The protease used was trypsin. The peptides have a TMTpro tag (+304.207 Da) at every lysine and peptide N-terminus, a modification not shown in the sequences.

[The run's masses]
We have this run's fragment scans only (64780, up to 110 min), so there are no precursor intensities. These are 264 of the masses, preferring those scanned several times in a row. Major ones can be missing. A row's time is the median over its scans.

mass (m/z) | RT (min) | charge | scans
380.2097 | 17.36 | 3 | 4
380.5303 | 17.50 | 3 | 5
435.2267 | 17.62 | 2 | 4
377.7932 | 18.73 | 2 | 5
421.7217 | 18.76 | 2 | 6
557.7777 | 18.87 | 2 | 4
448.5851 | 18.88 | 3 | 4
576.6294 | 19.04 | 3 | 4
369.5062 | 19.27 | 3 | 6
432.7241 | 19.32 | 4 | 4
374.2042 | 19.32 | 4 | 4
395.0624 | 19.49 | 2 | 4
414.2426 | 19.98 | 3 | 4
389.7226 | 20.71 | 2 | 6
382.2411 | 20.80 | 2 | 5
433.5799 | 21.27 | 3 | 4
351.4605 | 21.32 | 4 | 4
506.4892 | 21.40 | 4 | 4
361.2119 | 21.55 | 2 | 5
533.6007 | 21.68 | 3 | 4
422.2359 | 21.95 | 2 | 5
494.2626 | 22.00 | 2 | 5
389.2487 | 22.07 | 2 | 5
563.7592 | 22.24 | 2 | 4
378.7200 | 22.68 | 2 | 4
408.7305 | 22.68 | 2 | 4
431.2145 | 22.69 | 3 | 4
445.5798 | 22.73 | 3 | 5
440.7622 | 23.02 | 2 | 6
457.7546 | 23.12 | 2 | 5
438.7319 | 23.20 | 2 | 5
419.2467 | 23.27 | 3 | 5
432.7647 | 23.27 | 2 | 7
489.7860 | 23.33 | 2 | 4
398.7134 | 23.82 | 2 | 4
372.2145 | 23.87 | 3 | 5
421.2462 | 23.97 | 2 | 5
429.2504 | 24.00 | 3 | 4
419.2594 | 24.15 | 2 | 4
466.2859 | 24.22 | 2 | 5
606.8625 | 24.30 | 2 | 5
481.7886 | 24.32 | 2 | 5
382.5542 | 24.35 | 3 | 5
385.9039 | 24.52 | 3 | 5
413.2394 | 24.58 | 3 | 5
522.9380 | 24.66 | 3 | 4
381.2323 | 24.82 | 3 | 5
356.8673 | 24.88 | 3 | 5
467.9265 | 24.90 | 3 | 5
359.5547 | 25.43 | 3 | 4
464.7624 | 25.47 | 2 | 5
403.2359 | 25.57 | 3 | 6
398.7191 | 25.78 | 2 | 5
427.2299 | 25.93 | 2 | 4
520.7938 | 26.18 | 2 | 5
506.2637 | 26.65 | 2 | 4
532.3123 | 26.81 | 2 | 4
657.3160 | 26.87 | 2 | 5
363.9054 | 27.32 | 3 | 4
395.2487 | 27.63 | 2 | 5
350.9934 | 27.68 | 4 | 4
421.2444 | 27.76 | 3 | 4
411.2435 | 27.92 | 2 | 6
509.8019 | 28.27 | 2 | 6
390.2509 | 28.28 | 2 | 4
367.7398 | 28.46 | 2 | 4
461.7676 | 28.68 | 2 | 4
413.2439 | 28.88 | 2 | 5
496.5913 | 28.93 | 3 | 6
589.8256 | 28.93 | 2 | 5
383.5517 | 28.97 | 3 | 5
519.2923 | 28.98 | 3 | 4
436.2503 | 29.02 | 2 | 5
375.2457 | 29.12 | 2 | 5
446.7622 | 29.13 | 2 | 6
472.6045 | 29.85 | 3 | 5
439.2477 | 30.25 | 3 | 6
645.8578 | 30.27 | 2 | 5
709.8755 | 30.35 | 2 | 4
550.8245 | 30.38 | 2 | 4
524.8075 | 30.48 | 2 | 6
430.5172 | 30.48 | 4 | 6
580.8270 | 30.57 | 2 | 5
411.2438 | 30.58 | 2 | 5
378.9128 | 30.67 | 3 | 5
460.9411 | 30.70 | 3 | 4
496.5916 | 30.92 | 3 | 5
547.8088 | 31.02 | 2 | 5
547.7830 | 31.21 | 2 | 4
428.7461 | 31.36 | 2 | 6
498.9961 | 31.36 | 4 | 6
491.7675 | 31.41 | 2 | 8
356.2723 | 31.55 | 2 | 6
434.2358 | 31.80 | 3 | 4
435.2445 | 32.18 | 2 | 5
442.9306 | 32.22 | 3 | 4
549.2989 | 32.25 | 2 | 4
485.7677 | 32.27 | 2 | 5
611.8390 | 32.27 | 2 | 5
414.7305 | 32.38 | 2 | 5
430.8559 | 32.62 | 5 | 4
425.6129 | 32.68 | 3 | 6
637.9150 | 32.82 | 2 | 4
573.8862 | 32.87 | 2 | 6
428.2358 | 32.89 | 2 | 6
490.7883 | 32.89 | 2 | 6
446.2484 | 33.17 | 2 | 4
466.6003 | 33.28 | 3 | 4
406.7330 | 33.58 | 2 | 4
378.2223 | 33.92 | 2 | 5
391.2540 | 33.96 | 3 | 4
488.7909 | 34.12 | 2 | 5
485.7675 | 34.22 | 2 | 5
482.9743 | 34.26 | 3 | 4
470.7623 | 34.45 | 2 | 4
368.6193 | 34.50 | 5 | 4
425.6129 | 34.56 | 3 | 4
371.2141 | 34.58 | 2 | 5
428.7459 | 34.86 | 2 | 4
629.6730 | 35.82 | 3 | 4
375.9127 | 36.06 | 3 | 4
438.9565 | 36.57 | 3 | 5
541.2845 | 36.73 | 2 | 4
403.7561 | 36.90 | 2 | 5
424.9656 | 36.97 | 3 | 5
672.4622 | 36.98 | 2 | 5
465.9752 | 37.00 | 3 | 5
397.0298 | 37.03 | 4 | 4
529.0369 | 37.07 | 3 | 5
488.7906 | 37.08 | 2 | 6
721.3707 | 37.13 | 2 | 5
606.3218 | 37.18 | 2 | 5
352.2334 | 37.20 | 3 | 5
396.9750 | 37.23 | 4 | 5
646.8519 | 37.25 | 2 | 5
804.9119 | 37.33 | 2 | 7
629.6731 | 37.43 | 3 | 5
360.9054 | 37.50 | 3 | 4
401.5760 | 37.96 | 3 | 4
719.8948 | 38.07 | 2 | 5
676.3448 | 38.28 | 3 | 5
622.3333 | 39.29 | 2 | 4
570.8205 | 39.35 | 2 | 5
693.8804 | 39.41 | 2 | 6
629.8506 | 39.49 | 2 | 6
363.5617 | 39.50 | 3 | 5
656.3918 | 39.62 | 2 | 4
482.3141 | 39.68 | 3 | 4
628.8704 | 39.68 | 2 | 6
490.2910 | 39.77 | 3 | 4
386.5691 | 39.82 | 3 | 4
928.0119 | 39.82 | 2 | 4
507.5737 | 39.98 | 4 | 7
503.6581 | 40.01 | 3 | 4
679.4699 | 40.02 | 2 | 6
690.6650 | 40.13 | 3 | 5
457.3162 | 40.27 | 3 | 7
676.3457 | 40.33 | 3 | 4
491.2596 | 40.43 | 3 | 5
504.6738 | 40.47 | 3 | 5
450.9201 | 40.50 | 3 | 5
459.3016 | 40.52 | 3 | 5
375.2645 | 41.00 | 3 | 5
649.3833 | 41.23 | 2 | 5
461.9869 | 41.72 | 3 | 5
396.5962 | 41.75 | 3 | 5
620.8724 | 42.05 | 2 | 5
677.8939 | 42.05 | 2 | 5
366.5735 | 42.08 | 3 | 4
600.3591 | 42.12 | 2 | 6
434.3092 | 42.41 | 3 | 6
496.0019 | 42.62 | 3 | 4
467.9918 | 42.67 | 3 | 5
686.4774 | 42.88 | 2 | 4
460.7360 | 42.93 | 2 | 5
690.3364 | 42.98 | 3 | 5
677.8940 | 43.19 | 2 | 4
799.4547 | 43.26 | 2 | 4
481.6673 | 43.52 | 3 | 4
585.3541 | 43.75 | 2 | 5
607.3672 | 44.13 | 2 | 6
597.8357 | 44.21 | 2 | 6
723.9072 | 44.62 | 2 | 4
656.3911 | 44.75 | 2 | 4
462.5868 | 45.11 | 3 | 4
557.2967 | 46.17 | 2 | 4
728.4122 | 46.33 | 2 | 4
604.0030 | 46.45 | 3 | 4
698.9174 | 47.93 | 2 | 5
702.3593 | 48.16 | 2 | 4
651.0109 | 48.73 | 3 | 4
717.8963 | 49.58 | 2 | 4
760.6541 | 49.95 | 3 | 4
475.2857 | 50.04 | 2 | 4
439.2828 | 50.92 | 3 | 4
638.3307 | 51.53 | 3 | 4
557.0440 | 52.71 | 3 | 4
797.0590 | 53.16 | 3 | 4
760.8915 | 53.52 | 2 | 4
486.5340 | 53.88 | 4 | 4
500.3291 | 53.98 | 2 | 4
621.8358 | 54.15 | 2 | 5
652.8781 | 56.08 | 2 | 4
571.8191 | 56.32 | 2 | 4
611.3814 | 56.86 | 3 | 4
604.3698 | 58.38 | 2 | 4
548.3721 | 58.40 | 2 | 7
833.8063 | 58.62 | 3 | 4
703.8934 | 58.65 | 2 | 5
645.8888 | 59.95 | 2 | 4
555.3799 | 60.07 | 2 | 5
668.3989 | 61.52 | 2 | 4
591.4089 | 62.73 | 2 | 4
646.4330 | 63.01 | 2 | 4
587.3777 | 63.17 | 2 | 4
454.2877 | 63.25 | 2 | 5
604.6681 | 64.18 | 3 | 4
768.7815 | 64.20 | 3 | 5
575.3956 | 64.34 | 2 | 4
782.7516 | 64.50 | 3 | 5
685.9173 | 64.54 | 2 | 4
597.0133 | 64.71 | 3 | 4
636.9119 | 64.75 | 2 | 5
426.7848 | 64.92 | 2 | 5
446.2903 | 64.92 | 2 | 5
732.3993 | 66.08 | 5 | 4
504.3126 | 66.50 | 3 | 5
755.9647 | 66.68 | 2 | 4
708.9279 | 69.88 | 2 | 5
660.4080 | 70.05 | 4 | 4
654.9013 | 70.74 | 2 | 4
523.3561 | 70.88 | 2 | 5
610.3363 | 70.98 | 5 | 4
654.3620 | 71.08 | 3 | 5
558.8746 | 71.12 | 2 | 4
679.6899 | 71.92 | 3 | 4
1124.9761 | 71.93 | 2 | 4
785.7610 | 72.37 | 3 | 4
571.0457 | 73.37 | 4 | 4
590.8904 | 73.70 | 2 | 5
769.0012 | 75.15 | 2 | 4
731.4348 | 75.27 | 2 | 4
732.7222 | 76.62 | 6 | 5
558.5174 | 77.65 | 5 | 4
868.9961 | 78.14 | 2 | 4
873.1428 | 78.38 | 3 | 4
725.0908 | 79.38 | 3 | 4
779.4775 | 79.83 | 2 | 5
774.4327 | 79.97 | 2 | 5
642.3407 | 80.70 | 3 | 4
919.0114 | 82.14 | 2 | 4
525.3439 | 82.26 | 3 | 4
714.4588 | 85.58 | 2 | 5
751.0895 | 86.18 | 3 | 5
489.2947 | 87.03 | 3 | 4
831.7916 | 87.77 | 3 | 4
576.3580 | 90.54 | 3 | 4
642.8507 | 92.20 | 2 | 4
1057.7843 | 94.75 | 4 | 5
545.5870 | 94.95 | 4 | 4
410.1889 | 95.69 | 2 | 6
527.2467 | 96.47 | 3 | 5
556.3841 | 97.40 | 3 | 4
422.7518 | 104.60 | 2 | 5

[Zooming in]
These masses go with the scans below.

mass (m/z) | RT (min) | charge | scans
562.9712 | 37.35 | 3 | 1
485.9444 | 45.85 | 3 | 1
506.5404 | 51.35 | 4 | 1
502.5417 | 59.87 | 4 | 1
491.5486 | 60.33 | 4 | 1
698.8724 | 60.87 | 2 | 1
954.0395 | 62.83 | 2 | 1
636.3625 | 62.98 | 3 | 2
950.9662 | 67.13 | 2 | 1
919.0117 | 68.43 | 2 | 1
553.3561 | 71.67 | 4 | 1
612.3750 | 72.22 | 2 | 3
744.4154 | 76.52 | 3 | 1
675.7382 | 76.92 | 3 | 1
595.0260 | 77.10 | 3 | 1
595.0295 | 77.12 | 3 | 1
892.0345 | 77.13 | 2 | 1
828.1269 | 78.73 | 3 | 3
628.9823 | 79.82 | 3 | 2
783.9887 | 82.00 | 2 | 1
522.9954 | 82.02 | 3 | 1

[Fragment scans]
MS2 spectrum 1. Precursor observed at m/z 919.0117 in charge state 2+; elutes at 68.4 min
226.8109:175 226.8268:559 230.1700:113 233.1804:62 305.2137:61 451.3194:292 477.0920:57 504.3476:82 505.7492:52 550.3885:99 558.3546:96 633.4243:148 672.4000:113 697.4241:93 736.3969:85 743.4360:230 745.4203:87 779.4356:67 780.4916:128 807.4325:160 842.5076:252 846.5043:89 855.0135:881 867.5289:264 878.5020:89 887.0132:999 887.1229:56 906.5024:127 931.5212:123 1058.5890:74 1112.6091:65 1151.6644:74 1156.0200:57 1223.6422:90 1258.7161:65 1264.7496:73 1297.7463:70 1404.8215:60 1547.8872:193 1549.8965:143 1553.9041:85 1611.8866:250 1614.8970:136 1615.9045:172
Candidate peptides:
#1 GM[Oxidation]INAVSFM[Oxidation]VK [strong]
Fragment assignments:
  887.01 p-CH4SO++
  451.32 y1+
  867.53 y5-CH4SO+
  842.51 b6-CH4SO+
  743.44 b5-CH4SO+
  807.43 b5+
  633.42 y3-CH4SO+
  780.49 y4-CH4SO+
  906.50 b6+
  931.52 y5+
  672.40 b4-CH4SO+
  550.39 y2+
  558.35 b3-CH4SO+
  697.42 y3+
  1223.64 b9-CH4SO+
  878.50 a6+
  736.40 b4+
  1264.75 y9-CH4SO+
  779.44 a5+
  305.21 tag ion

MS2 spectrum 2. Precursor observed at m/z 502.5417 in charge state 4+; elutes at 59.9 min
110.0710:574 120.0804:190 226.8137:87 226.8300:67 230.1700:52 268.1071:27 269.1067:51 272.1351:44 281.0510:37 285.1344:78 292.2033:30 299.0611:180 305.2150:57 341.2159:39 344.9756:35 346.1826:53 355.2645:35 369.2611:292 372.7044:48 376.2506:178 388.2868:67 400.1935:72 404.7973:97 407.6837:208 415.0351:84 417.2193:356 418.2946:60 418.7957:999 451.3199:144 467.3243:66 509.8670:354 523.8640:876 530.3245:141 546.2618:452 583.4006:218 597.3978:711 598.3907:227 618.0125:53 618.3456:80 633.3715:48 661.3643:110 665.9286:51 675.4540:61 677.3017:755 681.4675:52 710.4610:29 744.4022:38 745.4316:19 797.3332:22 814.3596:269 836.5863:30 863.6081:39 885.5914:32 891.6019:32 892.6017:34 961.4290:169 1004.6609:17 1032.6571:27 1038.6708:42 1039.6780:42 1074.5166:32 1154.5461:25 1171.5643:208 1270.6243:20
Candidate peptides:
#1 KVPIFHMEAGNR [very strong]
Fragment assignments:
  418.80 b2++
  523.86 b4++
  677.30 y6+
  597.40 b5++
  110.07 H immonium
  546.26 y5+
  417.22 y4+
  369.26 b1++
  814.36 y7+
  1171.56 y10+
  407.68 y7++
  120.08 F immonium
  961.43 y8+
  285.13 int. FH
  400.19 y4-NH3+
  467.32 b3++
  305.22 tag ion
  346.18 y3+
  665.93 b6++
  269.11 int. HM
  272.14 y2-NH3+
  1074.52 y9+
  836.59 b2+
  1154.55 y10-NH3+
  797.33 y7-NH3+
  1270.62 y11+

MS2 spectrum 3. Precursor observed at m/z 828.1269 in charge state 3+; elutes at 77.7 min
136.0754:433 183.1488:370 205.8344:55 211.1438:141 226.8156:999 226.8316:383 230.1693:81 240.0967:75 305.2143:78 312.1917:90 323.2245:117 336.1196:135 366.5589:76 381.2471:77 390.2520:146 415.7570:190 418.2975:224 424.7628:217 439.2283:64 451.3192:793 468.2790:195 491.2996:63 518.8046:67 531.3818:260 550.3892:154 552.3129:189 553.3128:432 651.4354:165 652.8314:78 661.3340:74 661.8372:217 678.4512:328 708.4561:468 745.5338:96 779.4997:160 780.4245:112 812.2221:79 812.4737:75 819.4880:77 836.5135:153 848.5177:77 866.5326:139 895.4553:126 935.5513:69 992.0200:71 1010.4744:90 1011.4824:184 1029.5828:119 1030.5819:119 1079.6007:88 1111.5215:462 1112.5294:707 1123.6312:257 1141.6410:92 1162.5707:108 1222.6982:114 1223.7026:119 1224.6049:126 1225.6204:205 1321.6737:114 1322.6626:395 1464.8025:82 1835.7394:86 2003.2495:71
Candidate peptides:
#1 IIFTSSTSVYGDAQGTVK [very strong]
Fragment assignments:
  451.32 y1+
  708.46 y4+
  136.08 Y immonium
  678.45 b3+
  531.38 b2+
  1123.63 b8-H2O+
  418.30 b1+
  651.44 y3+
  779.50 b4+
  550.39 y2+
  836.51 y5+
  866.53 b5+
  336.12 int. YGD
  1223.70 b9-H2O+ isotope
  1222.70 b9-H2O+
  1141.64 b8+
  1079.60 y8+
  305.21 tag ion
  819.49 y5-NH3+
  848.52 b5-H2O+
  935.55 b6-H2O+

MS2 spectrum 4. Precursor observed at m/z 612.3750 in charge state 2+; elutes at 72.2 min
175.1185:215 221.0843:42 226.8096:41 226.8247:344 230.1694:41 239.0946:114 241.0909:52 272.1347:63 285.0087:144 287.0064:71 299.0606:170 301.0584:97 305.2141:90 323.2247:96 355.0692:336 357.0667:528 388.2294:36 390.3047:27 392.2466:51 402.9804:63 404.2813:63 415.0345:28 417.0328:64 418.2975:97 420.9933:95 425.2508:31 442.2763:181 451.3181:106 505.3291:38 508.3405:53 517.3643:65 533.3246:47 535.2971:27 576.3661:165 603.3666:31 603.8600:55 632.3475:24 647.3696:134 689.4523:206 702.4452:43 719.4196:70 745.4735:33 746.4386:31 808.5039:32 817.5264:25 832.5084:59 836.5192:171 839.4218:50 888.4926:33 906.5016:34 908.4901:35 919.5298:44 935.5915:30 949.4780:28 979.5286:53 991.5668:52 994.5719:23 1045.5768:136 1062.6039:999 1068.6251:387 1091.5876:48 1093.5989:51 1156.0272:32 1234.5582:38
Candidate peptides:
#1 SIALFVNR [very strong]
Fragment assignments:
  175.12 y1+
  689.45 b4+
  836.52 b5+
  576.37 b3+
  305.21 tag ion
  719.42 y6+
  272.13 y2-NH3+
  832.51 y7+
  603.86 p-NH3++
  392.25 b1+
  505.33 b2+
  388.23 y3+
  603.37 p-H2O++
  935.59 b6+
  535.30 y4+

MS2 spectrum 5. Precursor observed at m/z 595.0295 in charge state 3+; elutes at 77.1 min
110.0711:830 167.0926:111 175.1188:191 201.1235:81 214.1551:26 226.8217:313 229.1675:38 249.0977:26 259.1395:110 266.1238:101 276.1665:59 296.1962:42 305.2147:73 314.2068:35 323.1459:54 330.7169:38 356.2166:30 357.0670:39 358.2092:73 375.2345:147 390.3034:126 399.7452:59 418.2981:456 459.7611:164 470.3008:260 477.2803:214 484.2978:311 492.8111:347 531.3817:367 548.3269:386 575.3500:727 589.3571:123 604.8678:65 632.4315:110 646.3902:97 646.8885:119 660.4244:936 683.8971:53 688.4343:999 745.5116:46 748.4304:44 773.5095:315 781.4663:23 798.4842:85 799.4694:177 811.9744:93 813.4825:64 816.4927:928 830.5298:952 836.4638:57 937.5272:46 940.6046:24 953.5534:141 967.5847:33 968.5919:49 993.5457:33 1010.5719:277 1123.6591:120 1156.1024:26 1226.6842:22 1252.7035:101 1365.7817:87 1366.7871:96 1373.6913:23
Candidate peptides:
#1 LLELGHQITVVTR [very strong]
Fragment assignments:
  688.43 y6+
  830.53 b5+
  660.42 b3+
  816.49 y7+
  110.07 H immonium
  575.35 y5+
  418.30 b1+
  548.33 b7++
  531.38 b2+
  773.51 b4+
  484.30 b6++
  1010.57 y9+
  477.28 y8++
  175.12 y1+
  799.47 y7-NH3+
  375.23 y3+
  953.55 y8+
  390.30 a1+
  589.36 p-NH3+++
  1123.66 y10+
  646.89 b9-H2O++ isotope
  259.14 y2-NH3+
  632.43 a3+
  266.12 int. HQ
  1252.70 y11+
  646.39 b9-H2O++
  1366.79 y12+ isotope
  1365.78 y12+
  798.48 y7-H2O+
  201.12 int. TV
  305.21 tag ion
  358.21 y3-NH3+
  604.87 b8++
  399.75 y7-H2O++
  276.17 y2+
  323.15 int. GHQ
  745.51 a4+
  296.20 int. ITV-H2O
  314.21 int. ITV
  993.55 y9-NH3+
  967.58 b6+
  356.22 int. LEL

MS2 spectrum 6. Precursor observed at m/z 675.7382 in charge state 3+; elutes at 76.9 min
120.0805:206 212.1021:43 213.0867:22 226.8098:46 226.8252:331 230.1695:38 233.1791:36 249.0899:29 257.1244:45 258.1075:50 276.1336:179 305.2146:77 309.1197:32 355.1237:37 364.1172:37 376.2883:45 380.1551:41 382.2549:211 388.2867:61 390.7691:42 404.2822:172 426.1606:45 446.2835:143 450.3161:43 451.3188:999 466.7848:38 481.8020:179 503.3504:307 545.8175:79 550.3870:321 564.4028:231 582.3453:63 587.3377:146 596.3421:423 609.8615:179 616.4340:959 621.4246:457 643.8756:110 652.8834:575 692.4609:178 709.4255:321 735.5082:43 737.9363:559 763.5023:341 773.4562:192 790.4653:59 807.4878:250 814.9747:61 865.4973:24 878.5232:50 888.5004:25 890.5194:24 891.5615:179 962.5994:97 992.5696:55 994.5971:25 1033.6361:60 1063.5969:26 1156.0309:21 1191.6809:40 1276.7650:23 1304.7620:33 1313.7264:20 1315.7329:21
Candidate peptides:
#1 VVLFQAANAN[Deamidated]AAVK [very strong]
Fragment assignments:
  451.32 y1+
  616.43 b3+
  621.42 y3+
  763.50 b4+
  550.39 y2+
  503.35 b2+
  807.49 y5+
  120.08 F immonium
  891.56 b5+
  276.13 int. FQ
  692.46 y4+
  404.28 b1+
  962.60 b6+
  305.21 tag ion
  1033.64 b7+
  790.47 y5-NH3+
  992.57 y7+
  878.52 y6+
  258.11 int. AN[Deamidated]A
  376.29 a1+
  257.12 int. AAN
  735.51 a4+
  1063.60 y8+
  1315.73 b10-H2O+

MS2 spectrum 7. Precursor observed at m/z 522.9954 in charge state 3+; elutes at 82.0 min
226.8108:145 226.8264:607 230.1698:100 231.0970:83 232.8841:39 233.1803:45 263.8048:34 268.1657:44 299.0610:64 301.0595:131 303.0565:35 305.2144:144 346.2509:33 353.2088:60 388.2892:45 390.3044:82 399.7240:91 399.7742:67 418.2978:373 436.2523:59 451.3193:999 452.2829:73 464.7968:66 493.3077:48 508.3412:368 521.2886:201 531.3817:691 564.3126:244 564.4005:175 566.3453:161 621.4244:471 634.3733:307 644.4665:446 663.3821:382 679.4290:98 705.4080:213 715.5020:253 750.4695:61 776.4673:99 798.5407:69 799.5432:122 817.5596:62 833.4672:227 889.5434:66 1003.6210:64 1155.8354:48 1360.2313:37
Candidate peptides:
#1 TDIAQLLGK [very strong]
Fragment assignments:
  451.32 y1+
  621.42 y3+
  508.34 y2+
  634.37 b3+
  833.47 b5+
  705.41 b4+
  521.29 b2+
  305.21 tag ion

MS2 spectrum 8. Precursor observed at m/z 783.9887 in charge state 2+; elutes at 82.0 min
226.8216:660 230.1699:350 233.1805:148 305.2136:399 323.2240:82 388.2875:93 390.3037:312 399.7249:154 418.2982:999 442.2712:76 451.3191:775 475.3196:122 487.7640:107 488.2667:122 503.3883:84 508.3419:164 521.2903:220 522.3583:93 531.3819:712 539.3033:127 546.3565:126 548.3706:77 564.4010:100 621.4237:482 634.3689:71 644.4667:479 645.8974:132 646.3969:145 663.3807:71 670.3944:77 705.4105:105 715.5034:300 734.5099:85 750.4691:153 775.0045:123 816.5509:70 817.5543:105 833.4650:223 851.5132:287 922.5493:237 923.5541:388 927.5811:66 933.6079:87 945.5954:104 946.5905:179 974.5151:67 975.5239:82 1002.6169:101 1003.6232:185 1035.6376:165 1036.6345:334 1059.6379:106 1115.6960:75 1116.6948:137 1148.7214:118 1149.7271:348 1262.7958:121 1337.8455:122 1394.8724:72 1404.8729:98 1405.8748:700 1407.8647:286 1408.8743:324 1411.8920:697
The same neutral mass as scan 7, in a different charge state and at about the same time. Shared peaks include that scan's b2+, b3+, b4+, b5+, y1+, y2+ and y3+.
Candidate peptides:
#1 TDIAQLLGK [very strong]
Fragment assignments:
  451.32 y1+
  621.42 y3+
  305.21 tag ion
  833.47 b5+
  521.29 b2+
  508.34 y2+
  1059.64 b7+
  705.41 b4+
  933.61 y6+
  734.51 y4+
  634.37 b3+

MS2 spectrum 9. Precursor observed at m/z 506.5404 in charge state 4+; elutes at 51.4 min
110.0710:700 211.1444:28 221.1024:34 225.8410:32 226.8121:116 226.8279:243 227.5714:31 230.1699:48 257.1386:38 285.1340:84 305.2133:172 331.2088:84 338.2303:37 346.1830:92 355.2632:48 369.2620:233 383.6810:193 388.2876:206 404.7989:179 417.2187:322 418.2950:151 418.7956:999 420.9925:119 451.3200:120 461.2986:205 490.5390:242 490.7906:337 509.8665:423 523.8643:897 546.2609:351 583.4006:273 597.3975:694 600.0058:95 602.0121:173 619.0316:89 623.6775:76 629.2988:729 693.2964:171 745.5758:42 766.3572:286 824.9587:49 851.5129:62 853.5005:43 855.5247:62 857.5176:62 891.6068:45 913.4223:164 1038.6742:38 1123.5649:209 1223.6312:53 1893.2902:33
Relative to scan 2, this peptide measures about 15.99 Da heavier. The peaks in common include scan 2's b1++, b2++, b4++, b5++, y3+, y4+ and y5+. Shifted by that mass: that scan's y6+ to 693.30.
Candidate peptides:
#1 KVPIFHM[Oxidation]EAGNR [very strong]
Fragment assignments:
  418.80 b2++
  523.86 b4++
  629.30 y6-CH4SO+
  110.07 H immonium
  597.40 b5++
  546.26 y5+
  490.79 p-CH4SO++++ isotope
  417.22 y4+
  766.36 y7-CH4SO+
  490.54 p-CH4SO++++
  369.26 b1++
  1123.56 y10-CH4SO+
  305.21 tag ion
  693.30 y6+
  913.42 y8-CH4SO+
  346.18 y3+
  285.13 int. FH
  257.14 int. FH-CO
  211.14 int. PI

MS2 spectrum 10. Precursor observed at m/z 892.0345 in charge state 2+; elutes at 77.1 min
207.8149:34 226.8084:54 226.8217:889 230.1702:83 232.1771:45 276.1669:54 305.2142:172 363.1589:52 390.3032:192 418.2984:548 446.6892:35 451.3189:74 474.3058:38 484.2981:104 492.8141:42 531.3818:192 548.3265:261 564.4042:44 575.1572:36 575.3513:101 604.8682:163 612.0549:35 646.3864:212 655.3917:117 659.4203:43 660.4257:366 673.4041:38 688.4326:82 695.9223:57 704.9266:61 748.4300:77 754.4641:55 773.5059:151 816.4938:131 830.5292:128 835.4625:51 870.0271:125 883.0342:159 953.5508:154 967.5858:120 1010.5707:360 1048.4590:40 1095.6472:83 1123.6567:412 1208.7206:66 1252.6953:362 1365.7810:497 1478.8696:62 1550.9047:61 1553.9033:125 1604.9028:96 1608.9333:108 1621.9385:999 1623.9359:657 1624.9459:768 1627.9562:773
The same neutral mass as scan 5, at another charge and at about the same time. Recurring here: scan 5's y5+, y6+, y7+, y8+, y9+, y10+, y11+ and y12+.
Candidate peptides:
#1 LLELGHQITVVTR [strong]
Fragment assignments:
  418.30 b1+
  1365.78 y12+
  1123.66 y10+
  660.43 b3+
  1252.70 y11+
  1010.57 y9+
  548.33 b7++
  646.39 b9-H2O++
  531.38 b2+
  390.30 a1+
  305.21 tag ion
  604.87 b8++
  883.03 p-H2O++
  953.55 y8+
  773.51 b4+
  816.49 y7+
  830.53 b5+
  967.59 b6+
  655.39 b9++
  484.30 b6++
  575.35 y5+
  1095.65 b7+
  688.43 y6+
  1208.72 b8+
  704.93 b10++
  695.92 b10-H2O++
  754.46 b11++
  276.17 y2+
  474.31 y4+

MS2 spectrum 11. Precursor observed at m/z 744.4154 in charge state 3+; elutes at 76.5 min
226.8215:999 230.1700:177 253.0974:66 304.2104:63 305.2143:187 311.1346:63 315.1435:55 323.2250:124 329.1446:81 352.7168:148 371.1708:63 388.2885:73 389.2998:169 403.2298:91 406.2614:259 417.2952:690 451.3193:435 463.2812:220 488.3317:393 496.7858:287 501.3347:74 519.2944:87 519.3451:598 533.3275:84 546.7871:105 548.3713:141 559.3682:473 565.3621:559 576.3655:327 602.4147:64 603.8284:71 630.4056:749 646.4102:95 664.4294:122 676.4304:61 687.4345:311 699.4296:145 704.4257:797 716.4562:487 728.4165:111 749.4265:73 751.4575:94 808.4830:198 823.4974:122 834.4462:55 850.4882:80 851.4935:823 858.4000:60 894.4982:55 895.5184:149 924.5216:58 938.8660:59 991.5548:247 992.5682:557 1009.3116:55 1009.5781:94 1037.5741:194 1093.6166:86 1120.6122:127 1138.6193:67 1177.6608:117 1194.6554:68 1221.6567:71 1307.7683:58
Candidate peptides:
#1 TGIQFWTTPSGSVNK [very strong]
Fragment assignments:
  851.49 b5+
  704.43 b4+
  565.36 y2+
  992.57 y7+
  451.32 y1+
  576.37 b3+
  496.79 y7++
  406.26 b1+
  463.28 b2+
  808.48 y5+
  1037.57 b6+
  305.21 tag ion
  895.52 y6+
  548.37 a3+
  1120.61 b7-H2O+
  664.43 y3+
  823.50 a5+
  751.46 y4+
  1009.58 a6+
  1093.62 y8+
  329.14 int. PSGS
  1221.66 b8-H2O+
  1194.66 y9+
  1138.62 b7+
  676.43 a4+

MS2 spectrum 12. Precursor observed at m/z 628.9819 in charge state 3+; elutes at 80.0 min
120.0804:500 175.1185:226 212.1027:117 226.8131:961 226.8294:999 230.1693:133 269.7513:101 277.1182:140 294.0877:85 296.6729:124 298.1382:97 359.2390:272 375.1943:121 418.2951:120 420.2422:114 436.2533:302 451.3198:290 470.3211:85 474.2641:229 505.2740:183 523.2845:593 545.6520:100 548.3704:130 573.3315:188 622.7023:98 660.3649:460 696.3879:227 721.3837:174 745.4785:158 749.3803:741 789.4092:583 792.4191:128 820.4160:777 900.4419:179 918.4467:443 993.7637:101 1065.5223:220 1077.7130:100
Candidate peptides:
#1 MSPEAFEESVDAIR [very strong]
Fragment assignments:
  820.42 b5+
  749.38 b4+
  523.28 b2+
  789.41 y7+
  120.08 F immonium
  660.36 y6+
  918.45 y8+
  436.25 b1+
  359.24 y3+
  474.26 y4+
  175.12 y1+
  1065.52 y9+
  573.33 y5+
  505.27 b2-H2O+
  900.44 y8-H2O+
  721.38 a4+
  277.12 int. FE
  792.42 a5+
  298.14 int. PEA

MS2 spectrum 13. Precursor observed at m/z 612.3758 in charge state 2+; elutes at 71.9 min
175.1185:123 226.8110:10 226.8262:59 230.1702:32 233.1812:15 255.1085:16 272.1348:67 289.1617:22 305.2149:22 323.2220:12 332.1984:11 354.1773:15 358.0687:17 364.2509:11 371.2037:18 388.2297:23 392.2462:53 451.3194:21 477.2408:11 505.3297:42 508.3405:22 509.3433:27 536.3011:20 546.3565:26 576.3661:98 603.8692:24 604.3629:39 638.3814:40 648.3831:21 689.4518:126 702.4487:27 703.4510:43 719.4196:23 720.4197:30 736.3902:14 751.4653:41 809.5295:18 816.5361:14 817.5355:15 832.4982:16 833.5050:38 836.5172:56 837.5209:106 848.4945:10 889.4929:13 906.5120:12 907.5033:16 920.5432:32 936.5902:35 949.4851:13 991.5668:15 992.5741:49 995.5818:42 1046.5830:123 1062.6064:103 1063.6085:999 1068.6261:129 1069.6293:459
Same precursor as scan 4 and at about the same time. The peaks in common include scan 4's b2+, b3+, b4+, b5+, y1+, y3+, y6+ and y7+.
Candidate peptides:
#1 SIALFVNR [very strong]
Fragment assignments:
  689.45 b4+
  175.12 y1+
  576.37 b3+
  272.13 y2-NH3+
  836.52 b5+
  392.25 b1+
  505.33 b2+
  719.42 y6+
  388.23 y3+
  305.21 tag ion
  289.16 y2+
  648.38 y5+
  371.20 y3-NH3+
  832.50 y7+
  364.25 a1+
  332.20 int. ALF

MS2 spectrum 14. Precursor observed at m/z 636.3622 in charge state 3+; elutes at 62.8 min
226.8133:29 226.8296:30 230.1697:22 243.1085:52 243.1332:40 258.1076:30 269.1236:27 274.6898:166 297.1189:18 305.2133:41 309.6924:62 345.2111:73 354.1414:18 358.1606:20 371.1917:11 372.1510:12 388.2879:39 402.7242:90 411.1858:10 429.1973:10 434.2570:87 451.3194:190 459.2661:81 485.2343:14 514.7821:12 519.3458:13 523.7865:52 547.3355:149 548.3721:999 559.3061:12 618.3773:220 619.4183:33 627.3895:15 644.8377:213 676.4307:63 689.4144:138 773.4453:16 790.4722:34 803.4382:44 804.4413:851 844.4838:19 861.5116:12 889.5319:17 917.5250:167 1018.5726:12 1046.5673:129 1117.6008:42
Candidate peptides:
#1 EIAADLEANGAPK [very strong]
Fragment assignments:
  548.37 y2+
  804.44 b5+
  618.38 b3+
  451.32 y1+
  917.53 b6+
  274.69 y2++
  547.34 b2+
  689.41 b4+
  1046.57 b7+
  434.26 b1+
  676.43 y4+
  243.11 int. ANG
  1117.60 b8+
  305.21 tag ion
  243.13 int. LE
  790.47 y5+
  258.11 int. AAD
  358.16 int. DLE
  844.48 y6-NH3+
  889.53 a6+
  773.45 y5-NH3+
  519.35 a2+
  1018.57 a7+
  372.15 int. EANG
  861.51 y6+
  371.19 int. IAAD
  429.20 int. ADLE

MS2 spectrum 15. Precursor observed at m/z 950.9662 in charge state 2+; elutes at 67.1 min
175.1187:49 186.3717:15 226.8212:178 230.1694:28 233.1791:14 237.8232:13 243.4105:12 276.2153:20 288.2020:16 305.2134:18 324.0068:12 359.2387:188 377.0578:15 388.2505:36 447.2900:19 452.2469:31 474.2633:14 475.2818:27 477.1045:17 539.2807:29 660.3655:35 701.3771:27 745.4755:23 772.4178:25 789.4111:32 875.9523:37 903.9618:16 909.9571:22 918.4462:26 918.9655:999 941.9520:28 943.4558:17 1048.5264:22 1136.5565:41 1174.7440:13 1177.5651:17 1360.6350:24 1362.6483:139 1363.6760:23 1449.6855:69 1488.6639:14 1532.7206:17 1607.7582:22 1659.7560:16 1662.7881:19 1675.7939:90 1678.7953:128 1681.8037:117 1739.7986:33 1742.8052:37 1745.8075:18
Relative to scan 12, this peptide measures about 15.99 Da heavier. The peaks in common include that scan's y1+, y3+, y4+, y6+, y7+ and y8+. Shifted by that mass: scan 12's b1+ to 452.25, b2+ to 539.28.
Candidate peptides:
#1 M[Oxidation]SPEAFEESVDAIR [very strong]
Fragment assignments:
  918.97 p-CH4SO++
  359.24 y3+
  1362.65 y12+
  1449.69 y13+
  175.12 y1+
  1136.56 y10+
  660.37 y6+
  789.41 y7+
  452.25 b1+
  539.28 b2+
  941.95 p-H2O++
  475.28 b2-CH4SO+
  701.38 b4-CH4SO+
  918.45 y8+
  772.42 b5-CH4SO+
  1048.53 b7-CH4SO+
  305.21 tag ion
  1177.57 b8-CH4SO+
  288.20 y2+
  474.26 y4+

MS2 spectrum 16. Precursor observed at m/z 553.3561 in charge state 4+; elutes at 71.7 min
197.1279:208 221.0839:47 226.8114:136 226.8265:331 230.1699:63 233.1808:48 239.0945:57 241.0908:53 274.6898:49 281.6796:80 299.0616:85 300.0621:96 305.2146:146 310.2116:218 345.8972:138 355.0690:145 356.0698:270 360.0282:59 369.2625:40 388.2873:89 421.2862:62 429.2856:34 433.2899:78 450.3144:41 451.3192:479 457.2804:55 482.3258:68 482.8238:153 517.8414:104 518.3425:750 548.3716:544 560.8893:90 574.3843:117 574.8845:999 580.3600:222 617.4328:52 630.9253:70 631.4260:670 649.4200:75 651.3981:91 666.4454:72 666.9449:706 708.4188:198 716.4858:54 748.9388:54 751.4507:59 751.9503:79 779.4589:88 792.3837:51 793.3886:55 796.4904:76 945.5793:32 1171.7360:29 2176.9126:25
Candidate peptides:
#1 KQVAILAVAGAEK [very strong]
Fragment assignments:
  574.88 b5++
  518.34 b4++
  666.94 b7++
  631.43 b6++
  451.32 y1+
  580.36 y2+
  708.42 y4+
  482.82 b3++
  305.21 tag ion
  651.40 y3+
  779.46 y5+
  281.68 y2-H2O++
  433.29 b2++
  716.49 b8++
  369.26 b1++

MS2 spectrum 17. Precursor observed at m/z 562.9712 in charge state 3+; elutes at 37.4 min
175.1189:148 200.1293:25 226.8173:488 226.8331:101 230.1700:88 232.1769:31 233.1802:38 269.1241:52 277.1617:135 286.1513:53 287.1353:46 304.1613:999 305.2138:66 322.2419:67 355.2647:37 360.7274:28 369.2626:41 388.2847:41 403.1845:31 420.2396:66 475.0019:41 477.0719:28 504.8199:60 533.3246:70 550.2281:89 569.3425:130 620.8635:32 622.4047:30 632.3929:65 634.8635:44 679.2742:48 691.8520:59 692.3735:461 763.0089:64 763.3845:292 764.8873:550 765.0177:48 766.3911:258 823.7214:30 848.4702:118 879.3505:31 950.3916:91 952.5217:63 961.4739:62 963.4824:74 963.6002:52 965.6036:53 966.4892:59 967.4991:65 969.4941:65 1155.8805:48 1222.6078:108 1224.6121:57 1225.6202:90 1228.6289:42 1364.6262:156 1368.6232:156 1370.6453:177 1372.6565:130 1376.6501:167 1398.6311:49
Candidate peptides:
#1 KAAEEMDER [very strong]
Fragment assignments:
  304.16 y2+
  692.37 b7++
  175.12 y1+
  569.34 b5++
  950.39 y8+
  550.23 y4+
  305.21 tag ion
  504.82 b4++
  286.15 y2-H2O+
  679.27 y5+
  287.14 y2-NH3+
  634.86 b6++
  369.26 b1++
  879.35 y7+

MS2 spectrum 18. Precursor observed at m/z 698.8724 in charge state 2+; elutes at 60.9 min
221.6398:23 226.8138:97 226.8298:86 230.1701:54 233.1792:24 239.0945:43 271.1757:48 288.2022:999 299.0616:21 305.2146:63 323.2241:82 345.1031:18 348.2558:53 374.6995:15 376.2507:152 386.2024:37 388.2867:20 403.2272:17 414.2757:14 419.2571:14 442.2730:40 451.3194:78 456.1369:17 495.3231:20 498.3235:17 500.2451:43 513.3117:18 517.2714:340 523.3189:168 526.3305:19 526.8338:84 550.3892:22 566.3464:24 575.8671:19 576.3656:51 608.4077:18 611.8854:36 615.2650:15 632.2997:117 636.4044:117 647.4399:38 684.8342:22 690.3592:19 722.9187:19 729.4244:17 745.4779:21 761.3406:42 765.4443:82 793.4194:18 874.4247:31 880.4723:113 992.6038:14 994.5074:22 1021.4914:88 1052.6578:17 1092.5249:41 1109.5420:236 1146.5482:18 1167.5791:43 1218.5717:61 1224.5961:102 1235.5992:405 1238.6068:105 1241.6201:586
Candidate peptides:
#1 AFIEDNDLR [very strong]
Fragment assignments:
  288.20 y2+
  517.27 y4+
  1109.54 b7+
  523.32 b2+
  376.25 b1+
  636.40 b3+
  632.30 y5+
  880.47 b5+
  1021.49 y8+
  765.44 b4+
  305.21 tag ion
  348.26 a1+
  271.18 y2-NH3+
  500.25 y4-NH3+
  761.34 y6+
  386.20 y3-NH3+
  874.42 y7+
  994.51 b6+
  495.32 a2+
  690.36 p-NH3++
  608.41 a3+
  345.10 int. DND
  403.23 y3+

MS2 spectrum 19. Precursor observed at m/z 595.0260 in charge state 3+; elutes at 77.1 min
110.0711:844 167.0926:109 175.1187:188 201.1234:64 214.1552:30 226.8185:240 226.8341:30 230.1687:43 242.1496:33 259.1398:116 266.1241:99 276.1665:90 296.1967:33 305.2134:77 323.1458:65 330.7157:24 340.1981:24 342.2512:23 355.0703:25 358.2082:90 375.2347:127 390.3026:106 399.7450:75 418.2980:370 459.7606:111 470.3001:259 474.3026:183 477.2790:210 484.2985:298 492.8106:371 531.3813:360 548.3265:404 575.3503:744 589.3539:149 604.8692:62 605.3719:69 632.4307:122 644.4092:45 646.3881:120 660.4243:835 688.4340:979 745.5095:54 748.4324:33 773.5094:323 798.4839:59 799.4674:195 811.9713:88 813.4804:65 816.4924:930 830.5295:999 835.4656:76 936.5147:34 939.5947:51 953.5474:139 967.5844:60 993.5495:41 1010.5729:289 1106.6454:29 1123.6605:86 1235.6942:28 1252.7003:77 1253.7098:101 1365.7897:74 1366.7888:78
Same neutral mass as scan 10, in a different charge state and at about the same time. Shared peaks include scan 10's y5+, y6+, y7+, y8+, y9+, y10+, y11+ and y12+.
Candidate peptides:
#1 LLELGHQITVVTR [strong]
Fragment assignments:
  830.53 b5+
  688.43 y6+
  816.49 y7+
  110.07 H immonium
  660.42 b3+
  575.35 y5+
  548.33 b7++
  418.30 b1+
  531.38 b2+
  773.51 b4+
  484.30 b6++
  1010.57 y9+
  477.28 y8++
  799.47 y7-NH3+
  175.12 y1+
  474.30 y4+
  589.35 p-NH3+++
  953.55 y8+
  375.23 y3+
  632.43 a3+
  646.39 b9-H2O++
  259.14 y2-NH3+
  390.30 a1+
  1253.71 y11+ isotope
  266.12 int. HQ
  358.21 y3-NH3+
  276.17 y2+
  1123.66 y10+
  1366.79 y12+ isotope
  305.21 tag ion
  1252.70 y11+
  399.75 y7-H2O++
  1365.79 y12+
  605.37 b8++ isotope
  323.15 int. GHQ
  201.12 int. TV
  604.87 b8++
  967.58 b6+
  798.48 y7-H2O+
  745.51 a4+
  939.59 a6+
  993.55 y9-NH3+
  242.15 int. QI
  214.16 int. QI-CO

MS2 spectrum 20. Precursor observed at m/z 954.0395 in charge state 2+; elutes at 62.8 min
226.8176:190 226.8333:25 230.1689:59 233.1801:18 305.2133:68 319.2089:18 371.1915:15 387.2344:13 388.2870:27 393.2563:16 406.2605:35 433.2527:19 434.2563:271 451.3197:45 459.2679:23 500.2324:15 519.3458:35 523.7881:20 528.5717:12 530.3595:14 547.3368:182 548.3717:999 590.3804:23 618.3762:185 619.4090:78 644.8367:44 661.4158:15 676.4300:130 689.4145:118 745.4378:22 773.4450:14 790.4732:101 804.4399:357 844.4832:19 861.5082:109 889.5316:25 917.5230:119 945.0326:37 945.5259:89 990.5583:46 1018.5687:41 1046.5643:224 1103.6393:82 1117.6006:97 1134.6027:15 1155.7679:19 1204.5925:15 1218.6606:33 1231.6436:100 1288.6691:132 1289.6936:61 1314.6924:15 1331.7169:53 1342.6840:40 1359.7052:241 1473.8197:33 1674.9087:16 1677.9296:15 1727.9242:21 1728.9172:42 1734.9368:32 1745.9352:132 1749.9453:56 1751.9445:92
The same neutral mass as scan 14, at another charge and at about the same time. Recurring here: that scan's b6+, b7+, b8+, y1+, y2+, y4+, y5+ and y6+.
Candidate peptides:
#1 EIAADLEANGAPK [very strong]
Fragment assignments:
  548.37 y2+
  804.44 b5+
  434.26 b1+
  1359.71 b11+
  1046.56 b7+
  618.38 b3+
  547.34 b2+
  1288.67 b10+
  676.43 y4+
  917.52 b6+
  689.41 b4+
  861.51 y6+
  790.47 y5+
  1231.64 b9+
  1117.60 b8+
  945.53 p-NH3++
  1103.64 y8+
  619.41 y3+
  305.21 tag ion
  1289.69 y10+
  1331.72 a11+
  990.56 y7+
  451.32 y1+
  1018.57 a7+
  1342.68 b11-NH3+
  945.03 p-H2O++
  406.26 a1+
  519.35 a2+
  1218.66 y9+
  1473.82 y12+
  889.53 a6+
  590.38 a3+
  844.48 y6-NH3+
  661.42 a4+
  371.19 int. IAAD
  530.36 y2-H2O+
  773.45 y5-NH3+

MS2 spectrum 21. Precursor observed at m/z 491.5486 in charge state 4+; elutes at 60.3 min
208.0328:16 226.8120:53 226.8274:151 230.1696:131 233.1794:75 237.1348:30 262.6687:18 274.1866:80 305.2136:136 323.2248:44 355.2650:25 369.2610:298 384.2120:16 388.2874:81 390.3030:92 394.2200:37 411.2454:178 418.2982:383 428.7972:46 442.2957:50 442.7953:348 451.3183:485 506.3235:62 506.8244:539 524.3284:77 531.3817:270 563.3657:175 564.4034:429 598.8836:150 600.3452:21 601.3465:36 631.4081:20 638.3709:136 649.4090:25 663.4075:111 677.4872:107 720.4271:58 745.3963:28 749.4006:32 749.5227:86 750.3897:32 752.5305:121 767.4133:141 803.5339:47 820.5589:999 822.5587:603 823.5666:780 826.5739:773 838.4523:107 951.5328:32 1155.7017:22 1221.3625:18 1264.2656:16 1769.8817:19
Candidate peptides:
#1 KFQLAENIHVR [very strong]
Fragment assignments:
  506.82 b3++
  442.80 b2++
  369.26 b1++
  411.25 y3+
  563.37 b4++
  598.88 b5++
  767.41 y6+
  305.21 tag ion
  638.37 y5+
  663.41 b6++
  838.45 y7+
  274.19 y2+
  524.33 y4+
  720.43 b7++
  394.22 y3-NH3+
  951.53 y8+
  750.39 y6-NH3+
  749.40 y6-H2O+
  262.67 y4++
  384.21 y6++

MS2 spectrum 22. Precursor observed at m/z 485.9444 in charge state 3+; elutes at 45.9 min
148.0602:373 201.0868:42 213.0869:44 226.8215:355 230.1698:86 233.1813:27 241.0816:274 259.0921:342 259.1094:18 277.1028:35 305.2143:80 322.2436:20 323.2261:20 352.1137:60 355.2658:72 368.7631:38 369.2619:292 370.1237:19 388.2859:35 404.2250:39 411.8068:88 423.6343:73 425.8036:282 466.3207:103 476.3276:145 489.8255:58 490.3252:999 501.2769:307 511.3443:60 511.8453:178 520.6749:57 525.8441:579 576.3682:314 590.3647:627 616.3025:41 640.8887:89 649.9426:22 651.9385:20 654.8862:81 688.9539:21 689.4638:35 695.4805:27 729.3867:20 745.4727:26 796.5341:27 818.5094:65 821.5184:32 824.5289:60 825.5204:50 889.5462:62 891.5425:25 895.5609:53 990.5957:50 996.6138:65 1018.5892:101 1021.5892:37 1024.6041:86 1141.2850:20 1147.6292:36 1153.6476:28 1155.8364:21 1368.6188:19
Candidate peptides:
#1 KLEAEEE [weak]
#2 KIEAEEE [weak]
Fragment assignments for the first candidate:
  490.33 b3++
  590.36 b5++
  525.84 b4++
  148.06 y1+
  259.09 y2-H2O+
  369.26 b1++
  425.80 b2++
  654.89 b6++
  305.21 tag ion
  201.09 int. EA
  277.10 y2+

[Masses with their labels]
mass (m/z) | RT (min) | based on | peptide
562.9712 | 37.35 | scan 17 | KAAEEMDER
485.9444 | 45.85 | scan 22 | KLEAEEE (I or L uncertain)
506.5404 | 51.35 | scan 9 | KVPIFHM[Oxidation]EAGNR
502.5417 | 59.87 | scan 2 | KVPIFHMEAGNR
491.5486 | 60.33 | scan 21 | KFQLAENIHVR
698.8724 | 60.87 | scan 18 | AFIEDNDLR
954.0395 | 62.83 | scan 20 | EIAADLEANGAPK
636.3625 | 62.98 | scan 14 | EIAADLEANGAPK
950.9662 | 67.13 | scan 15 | M[Oxidation]SPEAFEESVDAIR
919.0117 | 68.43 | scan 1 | GM[Oxidation]INAVSFM[Oxidation]VK
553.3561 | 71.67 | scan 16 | KQVAILAVAGAEK
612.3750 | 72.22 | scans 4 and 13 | SIALFVNR
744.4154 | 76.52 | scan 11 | TGIQFWTTPSGSVNK
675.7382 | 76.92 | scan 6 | VVLFQAANAN[Deamidated]AAVK
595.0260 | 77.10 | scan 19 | LLELGHQITVVTR
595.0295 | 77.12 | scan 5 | LLELGHQITVVTR
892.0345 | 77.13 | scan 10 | LLELGHQITVVTR
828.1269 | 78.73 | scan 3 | IIFTSSTSVYGDAQGTVK
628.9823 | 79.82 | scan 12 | MSPEAFEESVDAIR
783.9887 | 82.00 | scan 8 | TDIAQLLGK
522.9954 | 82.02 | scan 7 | TDIAQLLGK